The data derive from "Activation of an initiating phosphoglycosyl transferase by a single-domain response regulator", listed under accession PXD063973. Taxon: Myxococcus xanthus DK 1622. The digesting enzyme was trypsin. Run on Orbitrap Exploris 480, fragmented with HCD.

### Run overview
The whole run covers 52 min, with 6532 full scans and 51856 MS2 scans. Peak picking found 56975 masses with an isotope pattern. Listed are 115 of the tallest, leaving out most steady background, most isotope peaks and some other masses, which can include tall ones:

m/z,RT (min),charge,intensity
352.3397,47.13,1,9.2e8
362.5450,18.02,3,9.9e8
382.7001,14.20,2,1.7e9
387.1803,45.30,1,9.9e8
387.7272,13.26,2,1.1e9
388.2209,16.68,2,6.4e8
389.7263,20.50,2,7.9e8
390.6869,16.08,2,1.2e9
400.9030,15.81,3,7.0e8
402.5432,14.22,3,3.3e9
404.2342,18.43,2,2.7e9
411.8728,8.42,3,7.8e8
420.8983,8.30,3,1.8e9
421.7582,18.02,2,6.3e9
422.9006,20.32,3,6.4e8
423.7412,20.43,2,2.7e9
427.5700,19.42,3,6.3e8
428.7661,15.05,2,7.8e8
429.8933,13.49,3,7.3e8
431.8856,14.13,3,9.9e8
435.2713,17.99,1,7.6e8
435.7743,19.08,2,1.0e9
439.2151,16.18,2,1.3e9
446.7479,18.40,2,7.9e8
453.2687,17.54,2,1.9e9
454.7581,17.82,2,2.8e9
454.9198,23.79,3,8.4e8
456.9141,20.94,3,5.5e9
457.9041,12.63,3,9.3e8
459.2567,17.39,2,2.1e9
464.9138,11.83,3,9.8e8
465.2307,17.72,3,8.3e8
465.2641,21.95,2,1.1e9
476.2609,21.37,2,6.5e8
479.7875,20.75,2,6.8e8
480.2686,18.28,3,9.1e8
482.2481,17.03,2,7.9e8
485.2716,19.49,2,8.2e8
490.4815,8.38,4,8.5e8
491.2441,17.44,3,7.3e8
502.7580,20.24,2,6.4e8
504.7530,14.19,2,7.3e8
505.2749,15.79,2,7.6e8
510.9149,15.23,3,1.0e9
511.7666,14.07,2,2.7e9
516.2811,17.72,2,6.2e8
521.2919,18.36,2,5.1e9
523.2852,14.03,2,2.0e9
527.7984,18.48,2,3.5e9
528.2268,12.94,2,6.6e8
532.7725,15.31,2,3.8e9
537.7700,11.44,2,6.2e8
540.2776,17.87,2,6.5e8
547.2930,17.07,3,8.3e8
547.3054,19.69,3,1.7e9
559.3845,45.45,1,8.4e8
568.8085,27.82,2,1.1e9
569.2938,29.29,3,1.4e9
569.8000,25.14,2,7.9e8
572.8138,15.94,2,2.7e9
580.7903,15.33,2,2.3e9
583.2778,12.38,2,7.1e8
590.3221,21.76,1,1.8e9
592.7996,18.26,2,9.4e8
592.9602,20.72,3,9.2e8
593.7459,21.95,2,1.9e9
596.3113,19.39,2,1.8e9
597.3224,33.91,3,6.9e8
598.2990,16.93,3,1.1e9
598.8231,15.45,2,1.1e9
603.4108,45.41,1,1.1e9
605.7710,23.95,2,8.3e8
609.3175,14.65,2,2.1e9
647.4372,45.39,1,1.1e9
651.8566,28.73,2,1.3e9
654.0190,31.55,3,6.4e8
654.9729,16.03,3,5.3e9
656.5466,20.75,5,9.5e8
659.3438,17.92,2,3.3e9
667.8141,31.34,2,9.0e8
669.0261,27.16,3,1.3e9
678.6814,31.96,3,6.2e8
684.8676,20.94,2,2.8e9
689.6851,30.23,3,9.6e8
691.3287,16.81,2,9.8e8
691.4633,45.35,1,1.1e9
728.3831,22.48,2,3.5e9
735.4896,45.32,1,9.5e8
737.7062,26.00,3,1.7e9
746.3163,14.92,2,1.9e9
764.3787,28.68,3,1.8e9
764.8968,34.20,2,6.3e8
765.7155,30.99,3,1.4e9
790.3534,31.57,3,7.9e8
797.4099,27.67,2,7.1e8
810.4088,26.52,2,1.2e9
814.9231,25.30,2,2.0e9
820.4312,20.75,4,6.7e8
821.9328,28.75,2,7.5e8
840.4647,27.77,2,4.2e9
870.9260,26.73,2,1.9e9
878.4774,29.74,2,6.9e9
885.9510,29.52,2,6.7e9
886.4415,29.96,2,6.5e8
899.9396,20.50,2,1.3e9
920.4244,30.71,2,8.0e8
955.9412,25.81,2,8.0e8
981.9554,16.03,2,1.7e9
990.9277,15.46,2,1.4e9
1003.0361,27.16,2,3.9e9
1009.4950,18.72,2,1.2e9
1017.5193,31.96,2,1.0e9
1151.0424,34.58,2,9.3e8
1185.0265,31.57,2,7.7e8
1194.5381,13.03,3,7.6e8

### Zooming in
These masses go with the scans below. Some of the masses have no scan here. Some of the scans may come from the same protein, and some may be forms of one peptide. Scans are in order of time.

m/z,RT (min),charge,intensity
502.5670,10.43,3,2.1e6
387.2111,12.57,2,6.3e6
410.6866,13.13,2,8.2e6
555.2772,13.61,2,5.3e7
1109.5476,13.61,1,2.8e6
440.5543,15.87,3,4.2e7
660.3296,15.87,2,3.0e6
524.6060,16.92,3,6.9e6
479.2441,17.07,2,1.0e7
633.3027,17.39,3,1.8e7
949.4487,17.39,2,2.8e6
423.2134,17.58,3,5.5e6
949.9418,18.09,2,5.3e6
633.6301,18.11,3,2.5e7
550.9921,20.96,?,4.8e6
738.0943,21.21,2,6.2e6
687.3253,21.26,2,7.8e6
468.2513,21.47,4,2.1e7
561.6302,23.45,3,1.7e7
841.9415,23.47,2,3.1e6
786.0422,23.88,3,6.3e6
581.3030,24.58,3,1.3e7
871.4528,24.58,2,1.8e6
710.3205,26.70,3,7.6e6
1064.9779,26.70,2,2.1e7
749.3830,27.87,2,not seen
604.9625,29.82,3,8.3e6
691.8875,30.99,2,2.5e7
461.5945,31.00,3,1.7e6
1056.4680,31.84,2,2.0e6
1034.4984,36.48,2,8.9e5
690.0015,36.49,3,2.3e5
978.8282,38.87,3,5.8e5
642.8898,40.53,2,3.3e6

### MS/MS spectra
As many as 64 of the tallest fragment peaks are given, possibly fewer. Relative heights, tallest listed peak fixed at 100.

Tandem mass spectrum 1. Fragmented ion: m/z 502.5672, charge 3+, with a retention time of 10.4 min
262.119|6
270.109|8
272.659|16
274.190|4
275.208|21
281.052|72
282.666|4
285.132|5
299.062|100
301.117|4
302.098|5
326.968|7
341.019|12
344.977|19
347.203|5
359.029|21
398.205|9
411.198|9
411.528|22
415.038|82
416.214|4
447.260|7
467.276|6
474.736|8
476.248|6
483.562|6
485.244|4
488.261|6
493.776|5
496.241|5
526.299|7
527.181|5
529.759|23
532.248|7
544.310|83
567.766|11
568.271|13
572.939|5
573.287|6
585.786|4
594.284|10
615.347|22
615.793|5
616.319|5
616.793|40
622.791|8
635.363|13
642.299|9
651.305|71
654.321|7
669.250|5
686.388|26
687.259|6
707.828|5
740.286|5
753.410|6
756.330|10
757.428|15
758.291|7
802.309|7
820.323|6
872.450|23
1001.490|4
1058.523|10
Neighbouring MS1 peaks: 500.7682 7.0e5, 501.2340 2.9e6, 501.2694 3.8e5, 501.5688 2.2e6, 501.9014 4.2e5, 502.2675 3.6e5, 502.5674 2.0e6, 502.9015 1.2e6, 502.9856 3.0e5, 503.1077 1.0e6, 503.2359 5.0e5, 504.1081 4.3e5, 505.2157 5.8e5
Ion assignments:
275.208: y2 +KK
447.260: y4 +GD
544.310: y5 +P
272.659: y5^2+
615.347: y6 +A
686.388: y7 +A
757.428: y8 +A
872.450: y9 +D
1001.490: y10 +E
1058.523: y11 +G
529.759: y11^2+
594.284: y12^2+ +E
622.791: y13^2+ +G
651.305: y14^2+ +G
483.562: y15^3+ +F
262.119: b3 +GFG
820.323: b9
526.299: y5-H2O
642.299: y14-H2O^2+
802.309: b9-H2O
270.109: internal PGD
301.117: internal GGEG
302.098: internal GED
398.205: internal PGDK
Matches: {"GFGGEGEDAAAPGDKK": "99%"}
Protein: Sec-independent protein translocase protein TatA (tatA, Q1D854)

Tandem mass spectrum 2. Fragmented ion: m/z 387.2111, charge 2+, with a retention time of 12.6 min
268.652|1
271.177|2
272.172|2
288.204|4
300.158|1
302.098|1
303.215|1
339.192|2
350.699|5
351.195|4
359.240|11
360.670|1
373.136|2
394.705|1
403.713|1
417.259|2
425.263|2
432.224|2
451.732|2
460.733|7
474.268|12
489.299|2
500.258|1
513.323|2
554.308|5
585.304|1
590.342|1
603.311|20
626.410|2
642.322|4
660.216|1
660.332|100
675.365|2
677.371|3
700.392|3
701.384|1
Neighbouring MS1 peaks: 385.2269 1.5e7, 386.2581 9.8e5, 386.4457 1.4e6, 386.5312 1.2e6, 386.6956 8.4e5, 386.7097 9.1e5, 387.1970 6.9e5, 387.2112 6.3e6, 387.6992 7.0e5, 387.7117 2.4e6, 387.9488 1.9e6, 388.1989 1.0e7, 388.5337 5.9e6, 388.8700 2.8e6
Ion assignments:
288.204: y2 +RI
359.240: y3 +A
474.268: y4 +D
660.332: y6 +AD
300.158: b3 +LAD
642.322: b6 +DAR
271.177: y2-NH3
302.098: internal ADD
373.136: internal ADDA
Matches: {"LADDARI": "85%", "something else": "15%"}
Protein: prolyl oligopeptidase (MXAN_5460, Q1D170)

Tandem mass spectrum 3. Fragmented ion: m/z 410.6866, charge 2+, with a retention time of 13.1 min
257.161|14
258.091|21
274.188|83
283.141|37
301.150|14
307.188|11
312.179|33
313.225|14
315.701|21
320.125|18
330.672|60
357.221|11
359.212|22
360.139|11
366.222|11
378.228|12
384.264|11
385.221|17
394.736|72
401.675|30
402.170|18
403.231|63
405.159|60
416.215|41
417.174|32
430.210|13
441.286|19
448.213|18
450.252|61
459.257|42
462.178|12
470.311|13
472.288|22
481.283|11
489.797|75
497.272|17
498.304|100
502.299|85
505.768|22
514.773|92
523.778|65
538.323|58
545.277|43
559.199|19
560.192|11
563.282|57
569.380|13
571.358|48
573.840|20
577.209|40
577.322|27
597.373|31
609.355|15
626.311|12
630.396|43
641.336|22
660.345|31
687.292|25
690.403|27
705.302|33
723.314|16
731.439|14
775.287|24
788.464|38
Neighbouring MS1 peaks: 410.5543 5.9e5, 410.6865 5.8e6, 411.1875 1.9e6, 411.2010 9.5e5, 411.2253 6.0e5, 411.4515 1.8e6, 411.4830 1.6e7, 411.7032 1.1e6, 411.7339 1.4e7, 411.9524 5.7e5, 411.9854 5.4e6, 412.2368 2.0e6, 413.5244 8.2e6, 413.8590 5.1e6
Ion assignments:
416.215: y4
563.282: y5 +F
330.672: y6^2+ +P
258.091: b2 +C[+57.0215]P
405.159: b3 +F
462.178: b4 +G
577.209: b5 +D
705.302: b6 +K
545.277: y5-H2O
559.199: b5-H2O
687.292: b6-H2O
402.170: parent-NH3^2+
301.150: internal GDK
320.125: internal FGD
Matches: {"C[+57.0215]PFGDKP": "98%"}
Protein: NADH-quinone oxidoreductase subunit F (MXAN_1085, Q1DDC8)

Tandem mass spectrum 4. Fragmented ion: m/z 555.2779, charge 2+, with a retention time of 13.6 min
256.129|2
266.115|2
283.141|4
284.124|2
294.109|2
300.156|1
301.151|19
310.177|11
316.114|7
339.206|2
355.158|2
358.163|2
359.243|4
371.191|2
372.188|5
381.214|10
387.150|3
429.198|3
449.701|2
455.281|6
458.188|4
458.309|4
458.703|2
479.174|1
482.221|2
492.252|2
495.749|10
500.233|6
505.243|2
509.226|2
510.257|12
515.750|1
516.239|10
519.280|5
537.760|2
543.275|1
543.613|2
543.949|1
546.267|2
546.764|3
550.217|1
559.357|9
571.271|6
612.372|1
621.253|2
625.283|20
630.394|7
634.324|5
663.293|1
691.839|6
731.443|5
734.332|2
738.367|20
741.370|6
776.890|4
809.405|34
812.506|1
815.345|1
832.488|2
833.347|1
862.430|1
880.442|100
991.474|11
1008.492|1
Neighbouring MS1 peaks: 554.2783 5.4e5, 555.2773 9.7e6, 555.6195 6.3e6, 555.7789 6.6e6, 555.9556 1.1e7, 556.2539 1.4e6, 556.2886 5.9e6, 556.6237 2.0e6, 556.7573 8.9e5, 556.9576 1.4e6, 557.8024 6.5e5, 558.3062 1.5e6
Ion assignments:
310.177: y2 +YK
381.214: y3 +A
510.257: y4 +E
625.283: y5 +D
738.367: y6 +I
809.405: y7 +A
880.442: y8 +A
1008.492: y9 +Q
301.151: b3 +TQA
372.188: b4 +A
862.430: y8-H2O
991.474: y9-NH3
495.749: y9-H2O^2+
283.141: b3-H2O
284.124: b3-NH3
355.158: b4-NH3
546.267: parent-H2O^2+
546.764: parent-NH3^2+
300.156: internal AID
316.114: internal DEA
358.163: internal IDE
371.191: internal AAID
429.198: internal AIDE
479.174: internal DEAY
Matches: {"TQAAIDEAYK": "99%"}
Protein: NADH-quinone oxidoreductase subunit F (MXAN_1085, Q1DDC8)
Likely also present: TSDKAGDGTTTATVLAR (3+), giving y3 359.243, y4 458.309, y5 559.357, y6 630.394, y7 731.443, y8 832.488

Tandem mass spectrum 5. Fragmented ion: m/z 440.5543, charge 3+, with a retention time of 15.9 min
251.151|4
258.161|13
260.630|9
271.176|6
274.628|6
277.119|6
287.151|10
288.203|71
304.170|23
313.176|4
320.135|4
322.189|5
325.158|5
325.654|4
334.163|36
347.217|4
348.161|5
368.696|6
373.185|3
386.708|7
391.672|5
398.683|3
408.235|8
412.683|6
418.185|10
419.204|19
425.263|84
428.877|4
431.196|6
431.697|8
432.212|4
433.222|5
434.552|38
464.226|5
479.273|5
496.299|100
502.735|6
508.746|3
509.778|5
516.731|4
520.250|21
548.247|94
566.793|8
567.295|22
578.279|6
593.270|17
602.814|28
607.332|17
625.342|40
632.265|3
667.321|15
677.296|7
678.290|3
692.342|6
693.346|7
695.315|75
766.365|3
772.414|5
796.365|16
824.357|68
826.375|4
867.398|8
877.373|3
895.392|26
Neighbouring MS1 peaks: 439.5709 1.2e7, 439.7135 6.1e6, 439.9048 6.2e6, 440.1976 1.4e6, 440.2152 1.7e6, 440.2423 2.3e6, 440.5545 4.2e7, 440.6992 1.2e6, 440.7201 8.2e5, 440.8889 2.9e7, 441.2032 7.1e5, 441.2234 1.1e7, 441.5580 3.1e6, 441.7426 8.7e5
Ion assignments:
288.203: y2 +IR
425.263: y3 +H
496.299: y4 +A
625.342: y5 +E
313.176: y5^2+
772.414: y6 +F
386.708: y6^2+
508.746: y8^2+ +DE
419.204: b3 +FRD
548.247: b4 +E
274.628: b4^2+
695.315: b5 +F
348.161: b5^2+
824.357: b6 +E
412.683: b6^2+
895.392: b7 +A
516.731: b8^2+ +H
271.176: y2-NH3
408.235: y3-NH3
479.273: y4-NH3
607.332: y5-H2O
304.170: y5-H2O^2+
578.279: y9-NH3^2+
287.151: b2-NH3
678.290: b5-NH3
520.250: a4
667.321: a5
796.365: a6
867.398: a7
434.552: parent-H2O^3+
251.151: internal HI
277.119: internal EF
322.189: internal AHI
Matches: {"FRDEFEAHIR": "99%"}
Protein: NADH-quinone oxidoreductase subunit F (MXAN_1085, Q1DDC8)

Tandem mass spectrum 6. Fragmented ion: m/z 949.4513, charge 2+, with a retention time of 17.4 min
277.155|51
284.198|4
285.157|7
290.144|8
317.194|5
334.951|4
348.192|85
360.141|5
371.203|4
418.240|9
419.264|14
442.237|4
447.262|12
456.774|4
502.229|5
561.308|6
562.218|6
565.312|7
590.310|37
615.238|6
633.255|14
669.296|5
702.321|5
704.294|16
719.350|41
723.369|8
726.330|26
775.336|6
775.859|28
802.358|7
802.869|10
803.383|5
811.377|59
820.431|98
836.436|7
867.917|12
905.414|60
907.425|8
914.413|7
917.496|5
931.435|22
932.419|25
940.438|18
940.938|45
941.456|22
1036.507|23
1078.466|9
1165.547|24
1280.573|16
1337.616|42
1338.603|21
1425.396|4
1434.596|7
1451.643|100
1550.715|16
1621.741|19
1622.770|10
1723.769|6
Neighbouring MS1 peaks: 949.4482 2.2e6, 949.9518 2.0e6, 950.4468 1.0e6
Ion assignments:
290.144: y2 +DR
418.240: y3 +K
565.312: y4 +F
723.369: y6 +GT
820.431: y7 +P
1036.507: y9 +SE
1165.547: y10 +E
1280.573: y11 +D
1337.616: y12 +G
669.296: y12^2+
1451.643: y13 +N
726.330: y13^2+
1550.715: y14 +V
775.859: y14^2+
1621.741: y15 +A
811.377: y15^2+
867.917: y16^2+ +L
277.155: b2 +YL
348.192: b3 +A
447.262: b4 +V
561.308: b5 +N
1078.466: b10
1723.769: b16
1434.596: y13-NH3
802.358: y15-H2O^2+
802.869: y15-NH3^2+
419.264: a4
940.438: parent-H2O^2+
940.938: parent-NH3^2+
284.198: internal LAV
285.157: internal AVN
Matches: {"YLAVNGDESEPGTFKDR": "99%"}
Protein: NADH-quinone oxidoreductase subunit F (MXAN_1085, Q1DDC8)

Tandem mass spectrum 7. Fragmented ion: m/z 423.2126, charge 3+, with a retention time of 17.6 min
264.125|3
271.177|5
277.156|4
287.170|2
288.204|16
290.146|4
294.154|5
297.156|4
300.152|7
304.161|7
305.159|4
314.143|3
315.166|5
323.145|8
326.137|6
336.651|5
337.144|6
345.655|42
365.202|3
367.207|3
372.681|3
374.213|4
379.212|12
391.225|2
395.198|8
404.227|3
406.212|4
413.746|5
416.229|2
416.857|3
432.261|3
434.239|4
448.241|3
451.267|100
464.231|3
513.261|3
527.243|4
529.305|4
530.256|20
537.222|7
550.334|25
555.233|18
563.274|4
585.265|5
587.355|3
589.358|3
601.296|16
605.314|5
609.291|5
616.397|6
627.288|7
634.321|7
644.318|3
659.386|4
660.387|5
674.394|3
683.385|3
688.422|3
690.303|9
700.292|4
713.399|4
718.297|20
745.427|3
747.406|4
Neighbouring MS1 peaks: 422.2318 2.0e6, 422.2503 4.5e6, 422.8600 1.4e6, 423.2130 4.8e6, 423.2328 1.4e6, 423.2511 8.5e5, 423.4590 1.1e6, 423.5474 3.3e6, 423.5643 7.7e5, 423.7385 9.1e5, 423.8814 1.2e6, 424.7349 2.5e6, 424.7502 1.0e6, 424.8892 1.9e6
Ion assignments:
288.204: y2 +LR
451.267: y3 +Y
550.334: y4 +V
713.399: y5 +Y
294.154: b3 +GVH
395.198: b4 +T
555.233: b5 +C[+57.0215]
718.297: b6 +Y
271.177: y2-NH3
434.239: y3-NH3
537.222: b5-H2O
700.292: b6-H2O
367.207: a4
527.243: a5
690.303: a6
277.156: internal YL
Matches: {"GVHTC[+57.0215]YVYLR": "99%"}
Protein: NADH-quinone oxidoreductase subunit F (MXAN_1085, Q1DDC8)

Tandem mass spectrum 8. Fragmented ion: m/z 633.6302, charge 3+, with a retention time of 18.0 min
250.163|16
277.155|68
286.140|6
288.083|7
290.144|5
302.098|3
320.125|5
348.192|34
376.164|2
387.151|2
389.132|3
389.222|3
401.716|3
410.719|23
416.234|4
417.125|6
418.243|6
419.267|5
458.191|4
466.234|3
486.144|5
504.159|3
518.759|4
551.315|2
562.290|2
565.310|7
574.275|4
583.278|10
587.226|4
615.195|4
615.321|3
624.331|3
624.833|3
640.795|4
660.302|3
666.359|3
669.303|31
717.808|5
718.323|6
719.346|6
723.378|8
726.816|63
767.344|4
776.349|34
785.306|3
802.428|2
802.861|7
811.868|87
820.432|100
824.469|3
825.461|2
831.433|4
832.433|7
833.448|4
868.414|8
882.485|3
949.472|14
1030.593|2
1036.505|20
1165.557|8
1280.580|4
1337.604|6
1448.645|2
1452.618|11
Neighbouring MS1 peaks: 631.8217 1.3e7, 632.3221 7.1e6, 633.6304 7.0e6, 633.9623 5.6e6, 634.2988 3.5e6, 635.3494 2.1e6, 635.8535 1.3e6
Against scan 6, the neutral mass is about 0.98 Da heavier. Recurring here: that scan's y4, y6, y7, y9, y10, y11, y12 and y12^2+. Moved by the same mass, divided by the ion's charge: scan 6's b5 to 562.290, y13 to 1452.618, y13^2+ to 726.816, y14^2+ to 776.349, y15^2+ to 811.868.
Ion assignments:
290.144: y2 +DR
418.243: y3 +K
565.310: y4 +F
666.359: y5 +T
723.378: y6 +G
820.432: y7 +P
410.719: y7^2+
949.472: y8 +E
1036.505: y9 +S
518.759: y9^2+
1165.557: y10 +E
583.278: y10^2+
1280.580: y11 +D
640.795: y11^2+
1337.604: y12 +G
669.303: y12^2+
1452.618: y13 +N[+0.9840]
726.816: y13^2+
776.349: y14^2+ +V
811.868: y15^2+ +A
868.414: y16^2+ +L
277.155: b2 +YL
348.192: b3 +A
562.290: b5 +VN[+0.9840]
802.428: y7-H2O
401.716: y7-H2O^2+
466.234: y8-H2O^2+
574.275: y10-H2O^2+
660.302: y12-H2O^2+
717.808: y13-H2O^2+
767.344: y14-H2O^2+
802.861: y15-H2O^2+
286.140: internal AVN[+0.9840]
288.083: internal N[+0.9840]GD
302.098: internal GDE
387.151: internal VN[+0.9840]GD
389.132: internal GDES
417.125: internal N[+0.9840]GDE
Matches: {"YLAVN[+0.9840]GDESEPGTFKDR": "99%"}
Protein: NADH-quinone oxidoreductase subunit F (MXAN_1085, Q1DDC8)

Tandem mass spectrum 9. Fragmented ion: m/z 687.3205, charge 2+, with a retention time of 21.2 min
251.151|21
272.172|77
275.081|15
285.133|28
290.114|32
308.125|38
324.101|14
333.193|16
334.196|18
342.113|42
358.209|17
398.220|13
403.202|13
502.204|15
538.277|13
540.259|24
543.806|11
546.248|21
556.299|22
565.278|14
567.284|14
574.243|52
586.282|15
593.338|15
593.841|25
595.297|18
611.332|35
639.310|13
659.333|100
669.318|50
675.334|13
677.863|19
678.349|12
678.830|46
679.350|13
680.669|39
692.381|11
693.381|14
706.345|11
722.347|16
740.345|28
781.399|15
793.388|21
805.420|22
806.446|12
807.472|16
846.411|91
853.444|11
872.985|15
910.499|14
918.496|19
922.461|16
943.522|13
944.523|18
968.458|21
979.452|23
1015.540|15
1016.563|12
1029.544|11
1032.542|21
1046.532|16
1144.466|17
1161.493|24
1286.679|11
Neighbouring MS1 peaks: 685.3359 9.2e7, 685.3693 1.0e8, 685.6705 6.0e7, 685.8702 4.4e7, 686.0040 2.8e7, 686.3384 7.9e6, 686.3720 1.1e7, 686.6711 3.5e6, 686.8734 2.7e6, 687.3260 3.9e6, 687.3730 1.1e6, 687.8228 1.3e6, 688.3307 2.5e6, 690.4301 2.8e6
Ion assignments:
342.113: y2 +C[+57.0215]Y
1161.493: y9
805.420: b7
918.496: b8 +L
1032.542: b9 +N
324.101: y2-H2O
1144.466: y9-NH3
Matches: {"VLGKDYELNC[+57.0215]Y": "55%", "something else": "45%"}
Protein: NADH-quinone oxidoreductase subunit F (MXAN_1085, Q1DDC8), if the peptide is right

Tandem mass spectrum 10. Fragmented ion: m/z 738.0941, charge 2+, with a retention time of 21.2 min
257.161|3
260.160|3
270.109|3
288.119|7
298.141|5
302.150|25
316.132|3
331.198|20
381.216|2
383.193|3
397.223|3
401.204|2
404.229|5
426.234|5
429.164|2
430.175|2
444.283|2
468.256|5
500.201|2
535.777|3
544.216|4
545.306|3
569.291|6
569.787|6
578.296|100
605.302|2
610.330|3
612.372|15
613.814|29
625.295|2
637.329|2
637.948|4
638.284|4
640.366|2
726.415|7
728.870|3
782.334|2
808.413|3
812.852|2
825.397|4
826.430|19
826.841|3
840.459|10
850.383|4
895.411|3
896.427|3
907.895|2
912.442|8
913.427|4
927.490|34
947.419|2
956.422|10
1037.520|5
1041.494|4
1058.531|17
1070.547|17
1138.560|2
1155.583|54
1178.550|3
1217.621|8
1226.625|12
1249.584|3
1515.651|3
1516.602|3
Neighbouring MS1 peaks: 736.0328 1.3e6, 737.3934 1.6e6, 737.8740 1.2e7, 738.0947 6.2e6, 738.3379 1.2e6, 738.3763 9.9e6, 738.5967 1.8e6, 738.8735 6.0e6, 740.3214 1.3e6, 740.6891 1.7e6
Ion assignments: no ion series assigned
Matches: not identified
Some peaks fit a peptide that may have been co-isolated: FTAPMSNNPALSPK (2+), giving y3 331.198, y4 444.283, y6 612.372, y7 726.415, y8 840.459, y9 927.490, y10 1058.531, y11 1155.583, y12 1226.625

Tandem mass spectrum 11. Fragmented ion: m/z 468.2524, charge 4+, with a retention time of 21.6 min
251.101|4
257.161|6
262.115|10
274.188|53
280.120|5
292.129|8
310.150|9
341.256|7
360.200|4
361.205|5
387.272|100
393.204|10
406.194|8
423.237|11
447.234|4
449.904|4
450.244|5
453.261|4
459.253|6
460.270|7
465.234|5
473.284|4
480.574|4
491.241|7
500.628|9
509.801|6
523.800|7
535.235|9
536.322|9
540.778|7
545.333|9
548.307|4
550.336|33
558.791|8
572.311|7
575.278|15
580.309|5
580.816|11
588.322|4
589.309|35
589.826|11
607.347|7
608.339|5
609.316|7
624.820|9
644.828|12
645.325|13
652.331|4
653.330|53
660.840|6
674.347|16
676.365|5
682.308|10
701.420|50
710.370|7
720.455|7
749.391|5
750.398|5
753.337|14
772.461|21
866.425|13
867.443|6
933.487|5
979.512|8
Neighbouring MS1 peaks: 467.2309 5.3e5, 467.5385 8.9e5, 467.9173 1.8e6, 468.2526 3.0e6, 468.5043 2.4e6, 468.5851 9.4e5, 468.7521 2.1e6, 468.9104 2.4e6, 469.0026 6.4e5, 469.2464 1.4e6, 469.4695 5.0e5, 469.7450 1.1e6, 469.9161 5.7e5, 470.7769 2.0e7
Ion assignments:
274.188: y2 +VR
387.272: y3 +L
550.336: y4 +Y
710.370: y5 +C[+57.0215]
341.256: b3 +KVL
523.800: b9^2+
580.816: b10^2+ +N
660.840: b11^2+ +C[+57.0215]
257.161: y2-NH3
572.311: b10-NH3^2+
652.331: b11-NH3^2+
Matches: {"KVLGKDYELNC[+57.0215]YLVR": "99%"}
Protein: NADH-quinone oxidoreductase subunit F (MXAN_1085, Q1DDC8)
Likely also present: IATHILAFEGDSK (3+), giving y4 406.194, b4 423.237, y5 535.235, b5 536.322, y6 682.308, y8 866.425, y9 979.512

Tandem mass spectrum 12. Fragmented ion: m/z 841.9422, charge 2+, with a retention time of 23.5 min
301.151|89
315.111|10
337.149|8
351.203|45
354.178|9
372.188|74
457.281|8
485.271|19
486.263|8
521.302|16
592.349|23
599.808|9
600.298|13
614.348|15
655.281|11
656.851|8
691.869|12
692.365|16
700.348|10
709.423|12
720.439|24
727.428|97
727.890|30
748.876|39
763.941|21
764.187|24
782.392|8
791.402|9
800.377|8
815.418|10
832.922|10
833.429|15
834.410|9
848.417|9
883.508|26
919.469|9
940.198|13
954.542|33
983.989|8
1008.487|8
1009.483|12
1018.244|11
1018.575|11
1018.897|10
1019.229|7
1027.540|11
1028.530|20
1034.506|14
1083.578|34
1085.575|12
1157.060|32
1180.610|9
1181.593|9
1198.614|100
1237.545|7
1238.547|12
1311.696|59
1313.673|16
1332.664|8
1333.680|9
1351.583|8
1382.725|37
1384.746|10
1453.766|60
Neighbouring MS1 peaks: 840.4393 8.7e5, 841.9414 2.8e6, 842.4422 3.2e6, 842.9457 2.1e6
Against scan 4, this peptide measures about 573.33 Da heavier. Recurring here: scan 4's b3 and b4. Moved by the same mass: that scan's y2 to 883.508 (y8 here), y3 to 954.542 (y9 here), y4 to 1083.578 (y10 here), y5 to 1198.614 (y11 here), y6 to 1311.696 (y12 here).
Ion assignments:
351.203: y3 +FGK
521.302: y5 +GI
592.349: y6 +A
720.439: y7 +K
883.508: y8 +Y
954.542: y9 +A
1083.578: y10 +E
1198.614: y11 +D
599.808: y11^2+
1311.696: y12 +I
1382.725: y13 +A
691.869: y13^2+
1453.766: y14 +A
301.151: b3 +TQA
372.188: b4 +A
485.271: b5 +I
600.298: b6 +D
800.377: b8 +EA
1332.664: b13
1180.610: y11-H2O
1181.593: y11-NH3
354.178: b4-H2O
832.922: parent-H2O^2+
833.429: parent-NH3^2+
692.365: y13^2+ iso1
Matches: {"TQAAIDEAYKAGIFGK": "99%"}
Protein: NADH-quinone oxidoreductase subunit F (MXAN_1085, Q1DDC8)

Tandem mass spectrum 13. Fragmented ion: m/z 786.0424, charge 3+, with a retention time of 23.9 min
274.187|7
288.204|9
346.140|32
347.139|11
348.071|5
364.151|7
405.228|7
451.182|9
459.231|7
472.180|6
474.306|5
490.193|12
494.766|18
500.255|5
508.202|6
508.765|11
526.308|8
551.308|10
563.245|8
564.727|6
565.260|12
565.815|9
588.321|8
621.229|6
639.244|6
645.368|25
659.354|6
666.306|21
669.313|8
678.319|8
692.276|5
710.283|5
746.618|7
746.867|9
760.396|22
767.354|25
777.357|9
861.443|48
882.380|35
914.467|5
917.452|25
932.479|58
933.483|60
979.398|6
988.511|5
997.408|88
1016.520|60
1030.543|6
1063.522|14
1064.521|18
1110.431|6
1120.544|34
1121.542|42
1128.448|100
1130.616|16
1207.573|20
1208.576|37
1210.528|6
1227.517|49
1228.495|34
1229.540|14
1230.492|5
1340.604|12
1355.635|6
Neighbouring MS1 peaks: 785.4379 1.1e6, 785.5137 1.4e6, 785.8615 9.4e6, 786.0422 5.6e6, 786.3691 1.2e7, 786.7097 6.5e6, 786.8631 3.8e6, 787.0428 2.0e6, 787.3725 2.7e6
Ion assignments:
274.187: y2 +VR
405.228: y3 +M
565.260: y4 +C[+57.0215]
666.306: y5 +T
767.354: y6 +T
882.380: y7 +D
997.408: y8 +D
1128.448: y9 +M
564.727: y9^2+
1227.517: y10 +V
1340.604: y11 +I
777.357: y14^2+ +GGV
588.321: b5
659.354: b6 +A
917.452: b10
459.231: b10^2+
1016.520: b11 +V
508.765: b11^2+
979.398: y8-H2O
1110.431: y9-H2O
500.255: b11-NH3^2+
346.140: internal VMD
347.139: internal MAGS
Matches: {"VKQTMAGSGGVIVMDDTTC[+57.0215]MVR": "99%"}
Protein: NADH-quinone oxidoreductase subunit F (MXAN_1085, Q1DDC8)
Likely also present: DTFSGMATDGNSVLR (2+), giving y2 288.204, b3 364.151, b4 451.182, y4 474.306, b5 508.202, b6 639.244, y6 645.368, b7 710.283, y7 760.396, y8 861.443, y9 932.479, y10 1063.522, y11 1120.544, y12 1207.573

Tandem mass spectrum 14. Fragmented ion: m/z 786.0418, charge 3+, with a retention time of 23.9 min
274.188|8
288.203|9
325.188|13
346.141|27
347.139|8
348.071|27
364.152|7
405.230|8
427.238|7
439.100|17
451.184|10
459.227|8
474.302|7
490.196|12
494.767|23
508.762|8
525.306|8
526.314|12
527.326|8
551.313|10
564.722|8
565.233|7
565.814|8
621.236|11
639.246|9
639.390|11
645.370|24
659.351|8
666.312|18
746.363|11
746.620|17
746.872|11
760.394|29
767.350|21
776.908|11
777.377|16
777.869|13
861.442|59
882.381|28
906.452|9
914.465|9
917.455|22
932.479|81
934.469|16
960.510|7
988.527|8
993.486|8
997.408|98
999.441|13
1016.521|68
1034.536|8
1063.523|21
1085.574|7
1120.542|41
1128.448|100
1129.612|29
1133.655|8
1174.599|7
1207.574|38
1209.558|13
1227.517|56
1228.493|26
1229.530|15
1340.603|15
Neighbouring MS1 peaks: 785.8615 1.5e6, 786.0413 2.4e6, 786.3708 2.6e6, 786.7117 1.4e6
Same precursor as scan 13 and at about the same time. The peaks in common include scan 13's y5, y6, y7, y8, y9, y9^2+, y10 and y11.
Ion assignments:
274.188: y2 +VR
405.230: y3 +M
666.312: y5 +TC[+57.0215]
767.350: y6 +T
882.381: y7 +D
997.408: y8 +D
1128.448: y9 +M
564.722: y9^2+
1227.517: y10 +V
1340.603: y11 +I
659.351: b6
917.455: b10
459.227: b10^2+
1016.521: b11 +V
508.762: b11^2+
1129.612: b12 +I
490.196: y8-H2O^2+
988.527: a11
346.141: internal VMD
347.139: internal MAGS
Matches: {"VKQTMAGSGGVIVMDDTTC[+57.0215]MVR": "99%"}
Protein: NADH-quinone oxidoreductase subunit F (MXAN_1085, Q1DDC8)
Likely also present: DTFSGMATDGNSVLR (2+), giving y2 288.203, b3 364.152, b4 451.184, y4 474.302, b6 639.246, y6 645.370, y7 760.394, y8 861.442, y9 932.479, y10 1063.523, y11 1120.542, y12 1207.574

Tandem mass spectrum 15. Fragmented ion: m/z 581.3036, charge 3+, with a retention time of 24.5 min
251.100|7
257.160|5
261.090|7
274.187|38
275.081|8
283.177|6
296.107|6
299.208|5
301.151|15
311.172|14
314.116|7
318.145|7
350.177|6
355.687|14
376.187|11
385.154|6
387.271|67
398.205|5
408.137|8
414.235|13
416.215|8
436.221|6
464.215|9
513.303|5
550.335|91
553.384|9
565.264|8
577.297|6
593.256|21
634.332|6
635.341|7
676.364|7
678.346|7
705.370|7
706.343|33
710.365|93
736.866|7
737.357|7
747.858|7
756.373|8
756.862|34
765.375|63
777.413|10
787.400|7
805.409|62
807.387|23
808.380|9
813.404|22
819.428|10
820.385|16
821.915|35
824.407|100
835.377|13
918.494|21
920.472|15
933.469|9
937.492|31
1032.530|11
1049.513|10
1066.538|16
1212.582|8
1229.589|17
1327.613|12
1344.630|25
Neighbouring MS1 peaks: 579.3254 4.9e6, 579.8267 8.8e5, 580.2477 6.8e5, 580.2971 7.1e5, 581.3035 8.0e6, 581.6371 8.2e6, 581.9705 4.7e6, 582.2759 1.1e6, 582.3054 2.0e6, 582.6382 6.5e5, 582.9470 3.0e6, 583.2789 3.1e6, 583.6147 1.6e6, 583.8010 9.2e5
Relative to scan 11, this peptide measures about 128.09 Da lighter. Recurring here: that scan's y2, y3, y4 and y5.
Ion assignments:
274.187: y2 +VR
387.271: y3 +L
550.335: y4 +Y
710.365: y5 +C[+57.0215]
355.687: y5^2+
824.407: y6 +N
937.492: y7 +L
1066.538: y8 +E
1229.589: y9 +Y
1344.630: y10 +D
736.866: y11^2+ +K
765.375: y12^2+ +G
821.915: y13^2+ +L
513.303: b5
676.364: b6 +Y
805.409: b7 +E
918.494: b8 +L
1032.530: b9 +N
807.387: y6-NH3
920.472: y7-NH3
1049.513: y8-NH3
1212.582: y9-NH3
756.373: y12-H2O^2+
756.862: y12-NH3^2+
813.404: y13-NH3^2+
787.400: b7-H2O
777.413: a7
275.081: internal NC[+57.0215]
299.208: internal LGK
301.151: internal GKD
408.137: internal DYE
414.235: internal LGKD
464.215: internal GKDY
Matches: {"VLGKDYELNC[+57.0215]YLVR": "99%"}
Protein: NADH-quinone oxidoreductase subunit F (MXAN_1085, Q1DDC8)

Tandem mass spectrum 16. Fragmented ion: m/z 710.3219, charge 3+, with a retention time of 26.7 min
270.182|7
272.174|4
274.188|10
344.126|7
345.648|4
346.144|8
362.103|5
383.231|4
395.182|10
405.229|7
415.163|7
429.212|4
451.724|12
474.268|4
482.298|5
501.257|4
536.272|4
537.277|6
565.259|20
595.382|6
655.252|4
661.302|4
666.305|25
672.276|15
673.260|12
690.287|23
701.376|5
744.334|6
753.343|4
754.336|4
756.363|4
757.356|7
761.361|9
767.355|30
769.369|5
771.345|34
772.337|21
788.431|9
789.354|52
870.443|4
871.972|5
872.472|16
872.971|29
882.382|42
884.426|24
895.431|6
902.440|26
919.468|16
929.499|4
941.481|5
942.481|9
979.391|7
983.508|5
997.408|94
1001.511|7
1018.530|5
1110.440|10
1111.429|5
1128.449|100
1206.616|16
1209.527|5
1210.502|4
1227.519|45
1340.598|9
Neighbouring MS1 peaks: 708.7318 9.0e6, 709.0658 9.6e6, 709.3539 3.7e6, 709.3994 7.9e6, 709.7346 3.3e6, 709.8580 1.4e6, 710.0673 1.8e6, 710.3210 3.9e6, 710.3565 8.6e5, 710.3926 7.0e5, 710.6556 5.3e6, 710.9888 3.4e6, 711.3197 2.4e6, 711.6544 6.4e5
Relative to scan 14, the neutral mass is about 227.16 Da lighter. Shared peaks include that scan's y3, y5, y6, y7, y8, y9, y10 and y11. Moved by the same mass: scan 14's b10 to 690.287 (b8 here), b11 to 789.354 (b9 here), b12 to 902.440 (b10 here).
Ion assignments:
274.188: y2 +VR
405.229: y3 +M
565.259: y4 +C[+57.0215]
666.305: y5 +T
767.355: y6 +T
882.382: y7 +D
997.408: y8 +D
1128.449: y9 +M
1227.519: y10 +V
1340.598: y11 +I
690.287: b8
789.354: b9 +V
902.440: b10 +I
1001.511: b11 +V
979.391: y8-H2O
1110.440: y9-H2O
1111.429: y9-NH3
1210.502: y10-NH3
344.126: b3-NH3
415.163: b4-NH3
672.276: b8-H2O
673.260: b8-NH3
771.345: b9-H2O
772.337: b9-NH3
884.426: b10-H2O
761.361: a9
270.182: internal GVI
346.144: internal VMD
362.103: internal MDD
Matches: {"QTMAGSGGVIVMDDTTC[+57.0215]MVR": "99%"}
Protein: NADH-quinone oxidoreductase subunit F (MXAN_1085, Q1DDC8)

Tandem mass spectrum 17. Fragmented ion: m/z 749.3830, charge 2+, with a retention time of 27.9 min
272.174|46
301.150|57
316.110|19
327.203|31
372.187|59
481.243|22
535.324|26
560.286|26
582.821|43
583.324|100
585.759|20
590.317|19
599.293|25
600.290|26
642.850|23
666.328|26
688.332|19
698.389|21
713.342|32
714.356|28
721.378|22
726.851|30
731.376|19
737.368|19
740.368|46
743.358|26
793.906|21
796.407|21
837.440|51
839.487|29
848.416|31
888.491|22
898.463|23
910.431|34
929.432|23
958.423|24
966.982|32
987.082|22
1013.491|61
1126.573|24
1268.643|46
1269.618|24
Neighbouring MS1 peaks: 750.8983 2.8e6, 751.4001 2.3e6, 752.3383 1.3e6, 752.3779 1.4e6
Against scan 12, this peptide measures about 185.12 Da lighter. The peaks in common include that scan's b3, b4 and b6. Moved by the same mass: that scan's y7 to 535.324 (y5 here), y8 to 698.389 (y6 here), y10 to 898.463 (y8 here), y11 to 1013.491 (y9 here), y12 to 1126.573 (y10 here).
Ion assignments:
535.324: y5
698.389: y6 +Y
898.463: y8 +EA
1013.491: y9 +D
1126.573: y10 +I
1268.643: y12 +AA
301.150: b3 +TQA
372.187: b4 +A
600.290: b6 +ID
740.368: parent-H2O^2+
Matches: {"TQAAIDEAYKAGIF": "99%"}
Protein: NADH-quinone oxidoreductase subunit F (MXAN_1085, Q1DDC8)

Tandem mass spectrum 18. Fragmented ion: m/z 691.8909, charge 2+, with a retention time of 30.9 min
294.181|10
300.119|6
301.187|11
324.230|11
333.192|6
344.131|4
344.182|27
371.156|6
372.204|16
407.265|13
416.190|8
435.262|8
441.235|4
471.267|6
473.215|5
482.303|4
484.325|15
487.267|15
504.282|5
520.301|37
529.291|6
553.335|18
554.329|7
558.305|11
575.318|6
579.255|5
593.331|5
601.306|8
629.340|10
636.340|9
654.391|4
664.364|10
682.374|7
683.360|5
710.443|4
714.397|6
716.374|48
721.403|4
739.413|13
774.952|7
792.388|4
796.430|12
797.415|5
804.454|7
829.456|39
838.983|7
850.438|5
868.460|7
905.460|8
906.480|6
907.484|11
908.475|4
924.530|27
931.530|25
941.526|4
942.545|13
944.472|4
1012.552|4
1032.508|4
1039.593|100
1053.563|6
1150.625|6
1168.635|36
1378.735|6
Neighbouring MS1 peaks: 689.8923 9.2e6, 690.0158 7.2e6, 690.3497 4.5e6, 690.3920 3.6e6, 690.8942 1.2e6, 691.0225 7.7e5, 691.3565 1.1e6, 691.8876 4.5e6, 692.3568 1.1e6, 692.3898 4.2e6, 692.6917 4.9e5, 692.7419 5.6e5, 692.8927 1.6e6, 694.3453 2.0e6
Ion assignments:
301.187: y3 +GKP
487.267: y4 +W
558.305: y5 +A
629.340: y6 +A
716.374: y7 +S
829.456: y8 +I
942.545: y9 +I
1039.593: y10 +P
520.301: y10^2+
1168.635: y11 +E
344.182: b3 +TIE
441.235: b4 +P
924.530: y9-H2O
1150.625: y11-H2O
324.230: internal PII
372.204: internal WGK
416.190: internal SAAW
553.335: internal PIISAA
Matches: {"TIEPIISAAWGKP": "90%"}
Protein: NADH-quinone oxidoreductase subunit F (MXAN_1085, Q1DDC8)

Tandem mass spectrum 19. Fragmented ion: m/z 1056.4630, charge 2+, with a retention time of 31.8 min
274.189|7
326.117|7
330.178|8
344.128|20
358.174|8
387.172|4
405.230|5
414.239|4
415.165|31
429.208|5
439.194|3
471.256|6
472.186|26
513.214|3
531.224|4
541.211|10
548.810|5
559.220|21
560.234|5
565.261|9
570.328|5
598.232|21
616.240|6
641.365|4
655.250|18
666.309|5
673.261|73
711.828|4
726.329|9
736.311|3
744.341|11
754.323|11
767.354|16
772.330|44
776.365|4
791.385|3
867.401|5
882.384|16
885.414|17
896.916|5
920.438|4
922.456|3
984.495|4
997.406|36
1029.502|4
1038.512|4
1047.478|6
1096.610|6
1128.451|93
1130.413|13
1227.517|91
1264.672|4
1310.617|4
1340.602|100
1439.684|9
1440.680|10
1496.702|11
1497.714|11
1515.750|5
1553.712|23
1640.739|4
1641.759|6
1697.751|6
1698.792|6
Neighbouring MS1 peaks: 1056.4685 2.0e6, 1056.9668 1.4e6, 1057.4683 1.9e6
Against scan 16, this peptide measures about 17.03 Da lighter. The peaks in common include scan 16's y4, y5, y6, y7, y8, y9, y10 and y11. Shifted by that mass: scan 16's b8 to 673.261, b9 to 772.330, b10 to 885.414.
Ion assignments:
274.189: y2 +VR
405.230: y3 +M
565.261: y4 +C[+57.0215]
666.309: y5 +T
767.354: y6 +T
882.384: y7 +D
997.406: y8 +D
1128.451: y9 +M
1227.517: y10 +V
1340.602: y11 +I
1439.684: y12 +V
1496.702: y13 +G
1553.712: y14 +G
1640.739: y15 +S
344.128: b3 +[-17.0265]-QTM
415.165: b4 +A
472.186: b5 +G
559.220: b6 +S
616.240: b7 +G
673.261: b8 +G
772.330: b9 +V
885.414: b10 +I
711.828: y12-NH3^2+
326.117: b3-H2O
541.211: b6-H2O
598.232: b7-H2O
655.250: b8-H2O
754.323: b9-H2O
867.401: b10-H2O
387.172: a4
531.224: a6
1440.680: y12 iso1
1497.714: y13 iso1
Matches: {"[-17.0265]-QTMAGSGGVIVMDDTTC[+57.0215]MVR": "99%"}
Protein: NADH-quinone oxidoreductase subunit F (MXAN_1085, Q1DDC8)

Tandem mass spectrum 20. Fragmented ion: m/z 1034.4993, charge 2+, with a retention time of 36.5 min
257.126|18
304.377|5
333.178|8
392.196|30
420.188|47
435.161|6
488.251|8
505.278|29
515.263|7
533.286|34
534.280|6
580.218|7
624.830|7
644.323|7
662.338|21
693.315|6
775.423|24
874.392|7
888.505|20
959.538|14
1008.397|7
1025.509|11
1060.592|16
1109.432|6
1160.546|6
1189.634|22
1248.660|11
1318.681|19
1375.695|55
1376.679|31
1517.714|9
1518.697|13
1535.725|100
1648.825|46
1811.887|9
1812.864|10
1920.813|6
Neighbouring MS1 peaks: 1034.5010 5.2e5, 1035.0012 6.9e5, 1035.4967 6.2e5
Ion assignments:
333.178: y3 +EGK
533.286: y5 +SL
662.338: y6 +E
775.423: y7 +L
888.505: y8 +L
959.538: y9 +A
1060.592: y10 +T
1189.634: y11 +E
1318.681: y12 +E
1375.695: y13 +G
1648.825: y15 +IC[+57.0215]
1811.887: y16 +Y
257.126: b4
420.188: b5 +Y
693.315: b7 +IC[+57.0215]
1008.397: b10 +GEE
1535.725: b15
644.323: y6-H2O
1518.697: y14-NH3
515.263: b6-H2O
1517.714: b15-H2O
392.196: a5
1025.509: parent-H2O^2+
Matches: {"GAGAYIC[+57.0215]GEETALLESLEGK": "99%"}
Protein: NADH-quinone oxidoreductase subunit F (MXAN_1085, Q1DDC8)

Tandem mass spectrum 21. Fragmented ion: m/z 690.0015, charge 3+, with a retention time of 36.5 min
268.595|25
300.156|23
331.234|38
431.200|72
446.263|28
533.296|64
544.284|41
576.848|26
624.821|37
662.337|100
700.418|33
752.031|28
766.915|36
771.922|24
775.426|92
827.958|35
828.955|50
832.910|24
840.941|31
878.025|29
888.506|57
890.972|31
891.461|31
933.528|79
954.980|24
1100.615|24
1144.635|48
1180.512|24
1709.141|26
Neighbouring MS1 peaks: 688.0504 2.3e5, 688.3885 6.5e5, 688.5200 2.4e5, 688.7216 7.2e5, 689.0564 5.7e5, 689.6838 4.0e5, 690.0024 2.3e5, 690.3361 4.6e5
The same neutral mass as scan 20, at another charge and at about the same time. Shared peaks include scan 20's y5, y6, y7 and y8.
Ion assignments:
446.263: y4
533.296: y5 +S
662.337: y6 +E
775.426: y7 +L
888.506: y8 +L
1180.512: b12
300.156: internal LEG
Matches: {"GAGAYIC[+57.0215]GEETALLESLEGK": "90%"}
Protein: NADH-quinone oxidoreductase subunit F (MXAN_1085, Q1DDC8)

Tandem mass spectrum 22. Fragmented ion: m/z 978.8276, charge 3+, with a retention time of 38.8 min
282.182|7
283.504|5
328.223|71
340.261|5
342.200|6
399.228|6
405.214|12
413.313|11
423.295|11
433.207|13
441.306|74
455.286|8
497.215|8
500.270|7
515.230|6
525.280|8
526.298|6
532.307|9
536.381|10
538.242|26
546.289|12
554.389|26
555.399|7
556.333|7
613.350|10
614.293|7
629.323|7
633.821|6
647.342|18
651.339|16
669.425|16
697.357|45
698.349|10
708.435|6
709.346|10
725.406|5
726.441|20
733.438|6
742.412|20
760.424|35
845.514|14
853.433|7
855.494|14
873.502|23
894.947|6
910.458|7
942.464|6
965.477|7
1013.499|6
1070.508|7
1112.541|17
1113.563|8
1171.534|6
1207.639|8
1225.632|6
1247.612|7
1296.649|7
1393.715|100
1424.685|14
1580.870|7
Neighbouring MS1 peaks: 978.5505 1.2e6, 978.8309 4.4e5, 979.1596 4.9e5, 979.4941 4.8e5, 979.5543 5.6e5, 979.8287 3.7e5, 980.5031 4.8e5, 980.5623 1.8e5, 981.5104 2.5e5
Ion assignments:
709.346: y7
965.477: y9 +QQ
1112.541: y10 +F
1225.632: y11 +I
1296.649: y12 +A
1393.715: y13 +P
697.357: y13^2+
515.230: b5
614.293: b6 +V
1070.508: b10
1171.534: b11 +T
497.215: b5-H2O
1424.685: b14-H2O
282.182: internal PAI
Matches: {"GC[+57.0215]PTVVNNVETLASVPAIFQQGAEAYAK": "90%"}
Protein: NADH-quinone oxidoreductase subunit F (MXAN_1085, Q1DDC8)

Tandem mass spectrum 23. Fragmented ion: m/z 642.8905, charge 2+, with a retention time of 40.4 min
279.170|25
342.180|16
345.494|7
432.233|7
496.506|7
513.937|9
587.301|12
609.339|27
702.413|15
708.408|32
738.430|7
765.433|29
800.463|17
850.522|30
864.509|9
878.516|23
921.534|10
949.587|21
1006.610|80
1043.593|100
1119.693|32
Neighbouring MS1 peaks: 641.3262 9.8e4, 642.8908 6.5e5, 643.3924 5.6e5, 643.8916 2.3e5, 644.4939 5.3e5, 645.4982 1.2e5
Ion assignments:
279.170: y2 +LF
702.413: y7
1043.593: y10 +PPF
850.522: b8
949.587: b9 +V
1006.610: b10 +G
1119.693: b11 +L
342.180: internal PPF
609.339: internal PPFPAV
Matches: {"LKPPFPAVVGLF": "99%"}
Protein: NADH-quinone oxidoreductase subunit F (MXAN_1085, Q1DDC8)

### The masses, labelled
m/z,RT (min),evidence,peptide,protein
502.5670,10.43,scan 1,GFGGEGEDAAAPGDKK,tatA
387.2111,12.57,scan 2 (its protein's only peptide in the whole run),LADDARI,prolyl oligopeptidase (Q1D170) (rests on one peptide)
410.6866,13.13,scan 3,C[+57.0215]PFGDKP,NADH-quinone oxidoreductase subunit F (Q1DDC8)
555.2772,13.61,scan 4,TQAAIDEAYK,NADH-quinone oxidoreductase subunit F (Q1DDC8)
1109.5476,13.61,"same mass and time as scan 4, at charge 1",TQAAIDEAYK,NADH-quinone oxidoreductase subunit F (Q1DDC8)
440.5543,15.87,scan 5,FRDEFEAHIR,NADH-quinone oxidoreductase subunit F (Q1DDC8)
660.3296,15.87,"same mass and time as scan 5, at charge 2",FRDEFEAHIR,NADH-quinone oxidoreductase subunit F (Q1DDC8)
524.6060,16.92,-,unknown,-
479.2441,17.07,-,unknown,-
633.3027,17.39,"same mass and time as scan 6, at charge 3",YLAVNGDESEPGTFKDR,NADH-quinone oxidoreductase subunit F (Q1DDC8)
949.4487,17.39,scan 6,YLAVNGDESEPGTFKDR,NADH-quinone oxidoreductase subunit F (Q1DDC8)
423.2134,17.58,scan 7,GVHTC[+57.0215]YVYLR,NADH-quinone oxidoreductase subunit F (Q1DDC8)
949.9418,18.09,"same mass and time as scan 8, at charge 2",YLAVN[+0.9840]GDESEPGTFKDR,NADH-quinone oxidoreductase subunit F (Q1DDC8)
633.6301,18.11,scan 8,YLAVN[+0.9840]GDESEPGTFKDR,NADH-quinone oxidoreductase subunit F (Q1DDC8)
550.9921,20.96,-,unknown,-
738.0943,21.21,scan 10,unknown,-
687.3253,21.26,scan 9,VLGKDYELNC[+57.0215]Y (uncertain),"NADH-quinone oxidoreductase subunit F (Q1DDC8), if the peptide is right"
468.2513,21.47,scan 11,KVLGKDYELNC[+57.0215]YLVR,NADH-quinone oxidoreductase subunit F (Q1DDC8)
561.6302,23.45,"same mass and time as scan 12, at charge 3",TQAAIDEAYKAGIFGK,NADH-quinone oxidoreductase subunit F (Q1DDC8)
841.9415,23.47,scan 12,TQAAIDEAYKAGIFGK,NADH-quinone oxidoreductase subunit F (Q1DDC8)
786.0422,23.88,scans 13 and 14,VKQTMAGSGGVIVMDDTTC[+57.0215]MVR,NADH-quinone oxidoreductase subunit F (Q1DDC8)
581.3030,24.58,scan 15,VLGKDYELNC[+57.0215]YLVR,NADH-quinone oxidoreductase subunit F (Q1DDC8)
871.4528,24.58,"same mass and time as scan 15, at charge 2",VLGKDYELNC[+57.0215]YLVR,NADH-quinone oxidoreductase subunit F (Q1DDC8)
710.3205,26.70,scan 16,QTMAGSGGVIVMDDTTC[+57.0215]MVR,NADH-quinone oxidoreductase subunit F (Q1DDC8)
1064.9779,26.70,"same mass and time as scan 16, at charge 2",QTMAGSGGVIVMDDTTC[+57.0215]MVR,NADH-quinone oxidoreductase subunit F (Q1DDC8)
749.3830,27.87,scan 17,TQAAIDEAYKAGIF,NADH-quinone oxidoreductase subunit F (Q1DDC8)
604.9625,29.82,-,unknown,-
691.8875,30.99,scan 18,TIEPIISAAWGKP,NADH-quinone oxidoreductase subunit F (Q1DDC8)
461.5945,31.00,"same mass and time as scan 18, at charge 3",TIEPIISAAWGKP,NADH-quinone oxidoreductase subunit F (Q1DDC8)
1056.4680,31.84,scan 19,[-17.0265]-QTMAGSGGVIVMDDTTC[+57.0215]MVR,NADH-quinone oxidoreductase subunit F (Q1DDC8)
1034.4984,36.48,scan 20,GAGAYIC[+57.0215]GEETALLESLEGK,NADH-quinone oxidoreductase subunit F (Q1DDC8)
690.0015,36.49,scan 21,GAGAYIC[+57.0215]GEETALLESLEGK,NADH-quinone oxidoreductase subunit F (Q1DDC8)
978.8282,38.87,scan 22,GC[+57.0215]PTVVNNVETLASVPAIFQQGAEAYAK,NADH-quinone oxidoreductase subunit F (Q1DDC8)
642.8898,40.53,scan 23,LKPPFPAVVGLF,NADH-quinone oxidoreductase subunit F (Q1DDC8)

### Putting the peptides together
- Scans 3, 4, 5, 6, 7, 8, 11, 12, 13, 14, 15, 16, 17, 18, 19, 20, 21, 22 and 23: 15 peptides of NADH-quinone oxidoreductase subunit F (MXAN_1085, Q1DDC8). These scans cover residues 7-19, 82-98, 120-129, 139-189, 195-234, 314-335, 419-428 and 432-438 of its 446 residues. Scan 9 may belong here too.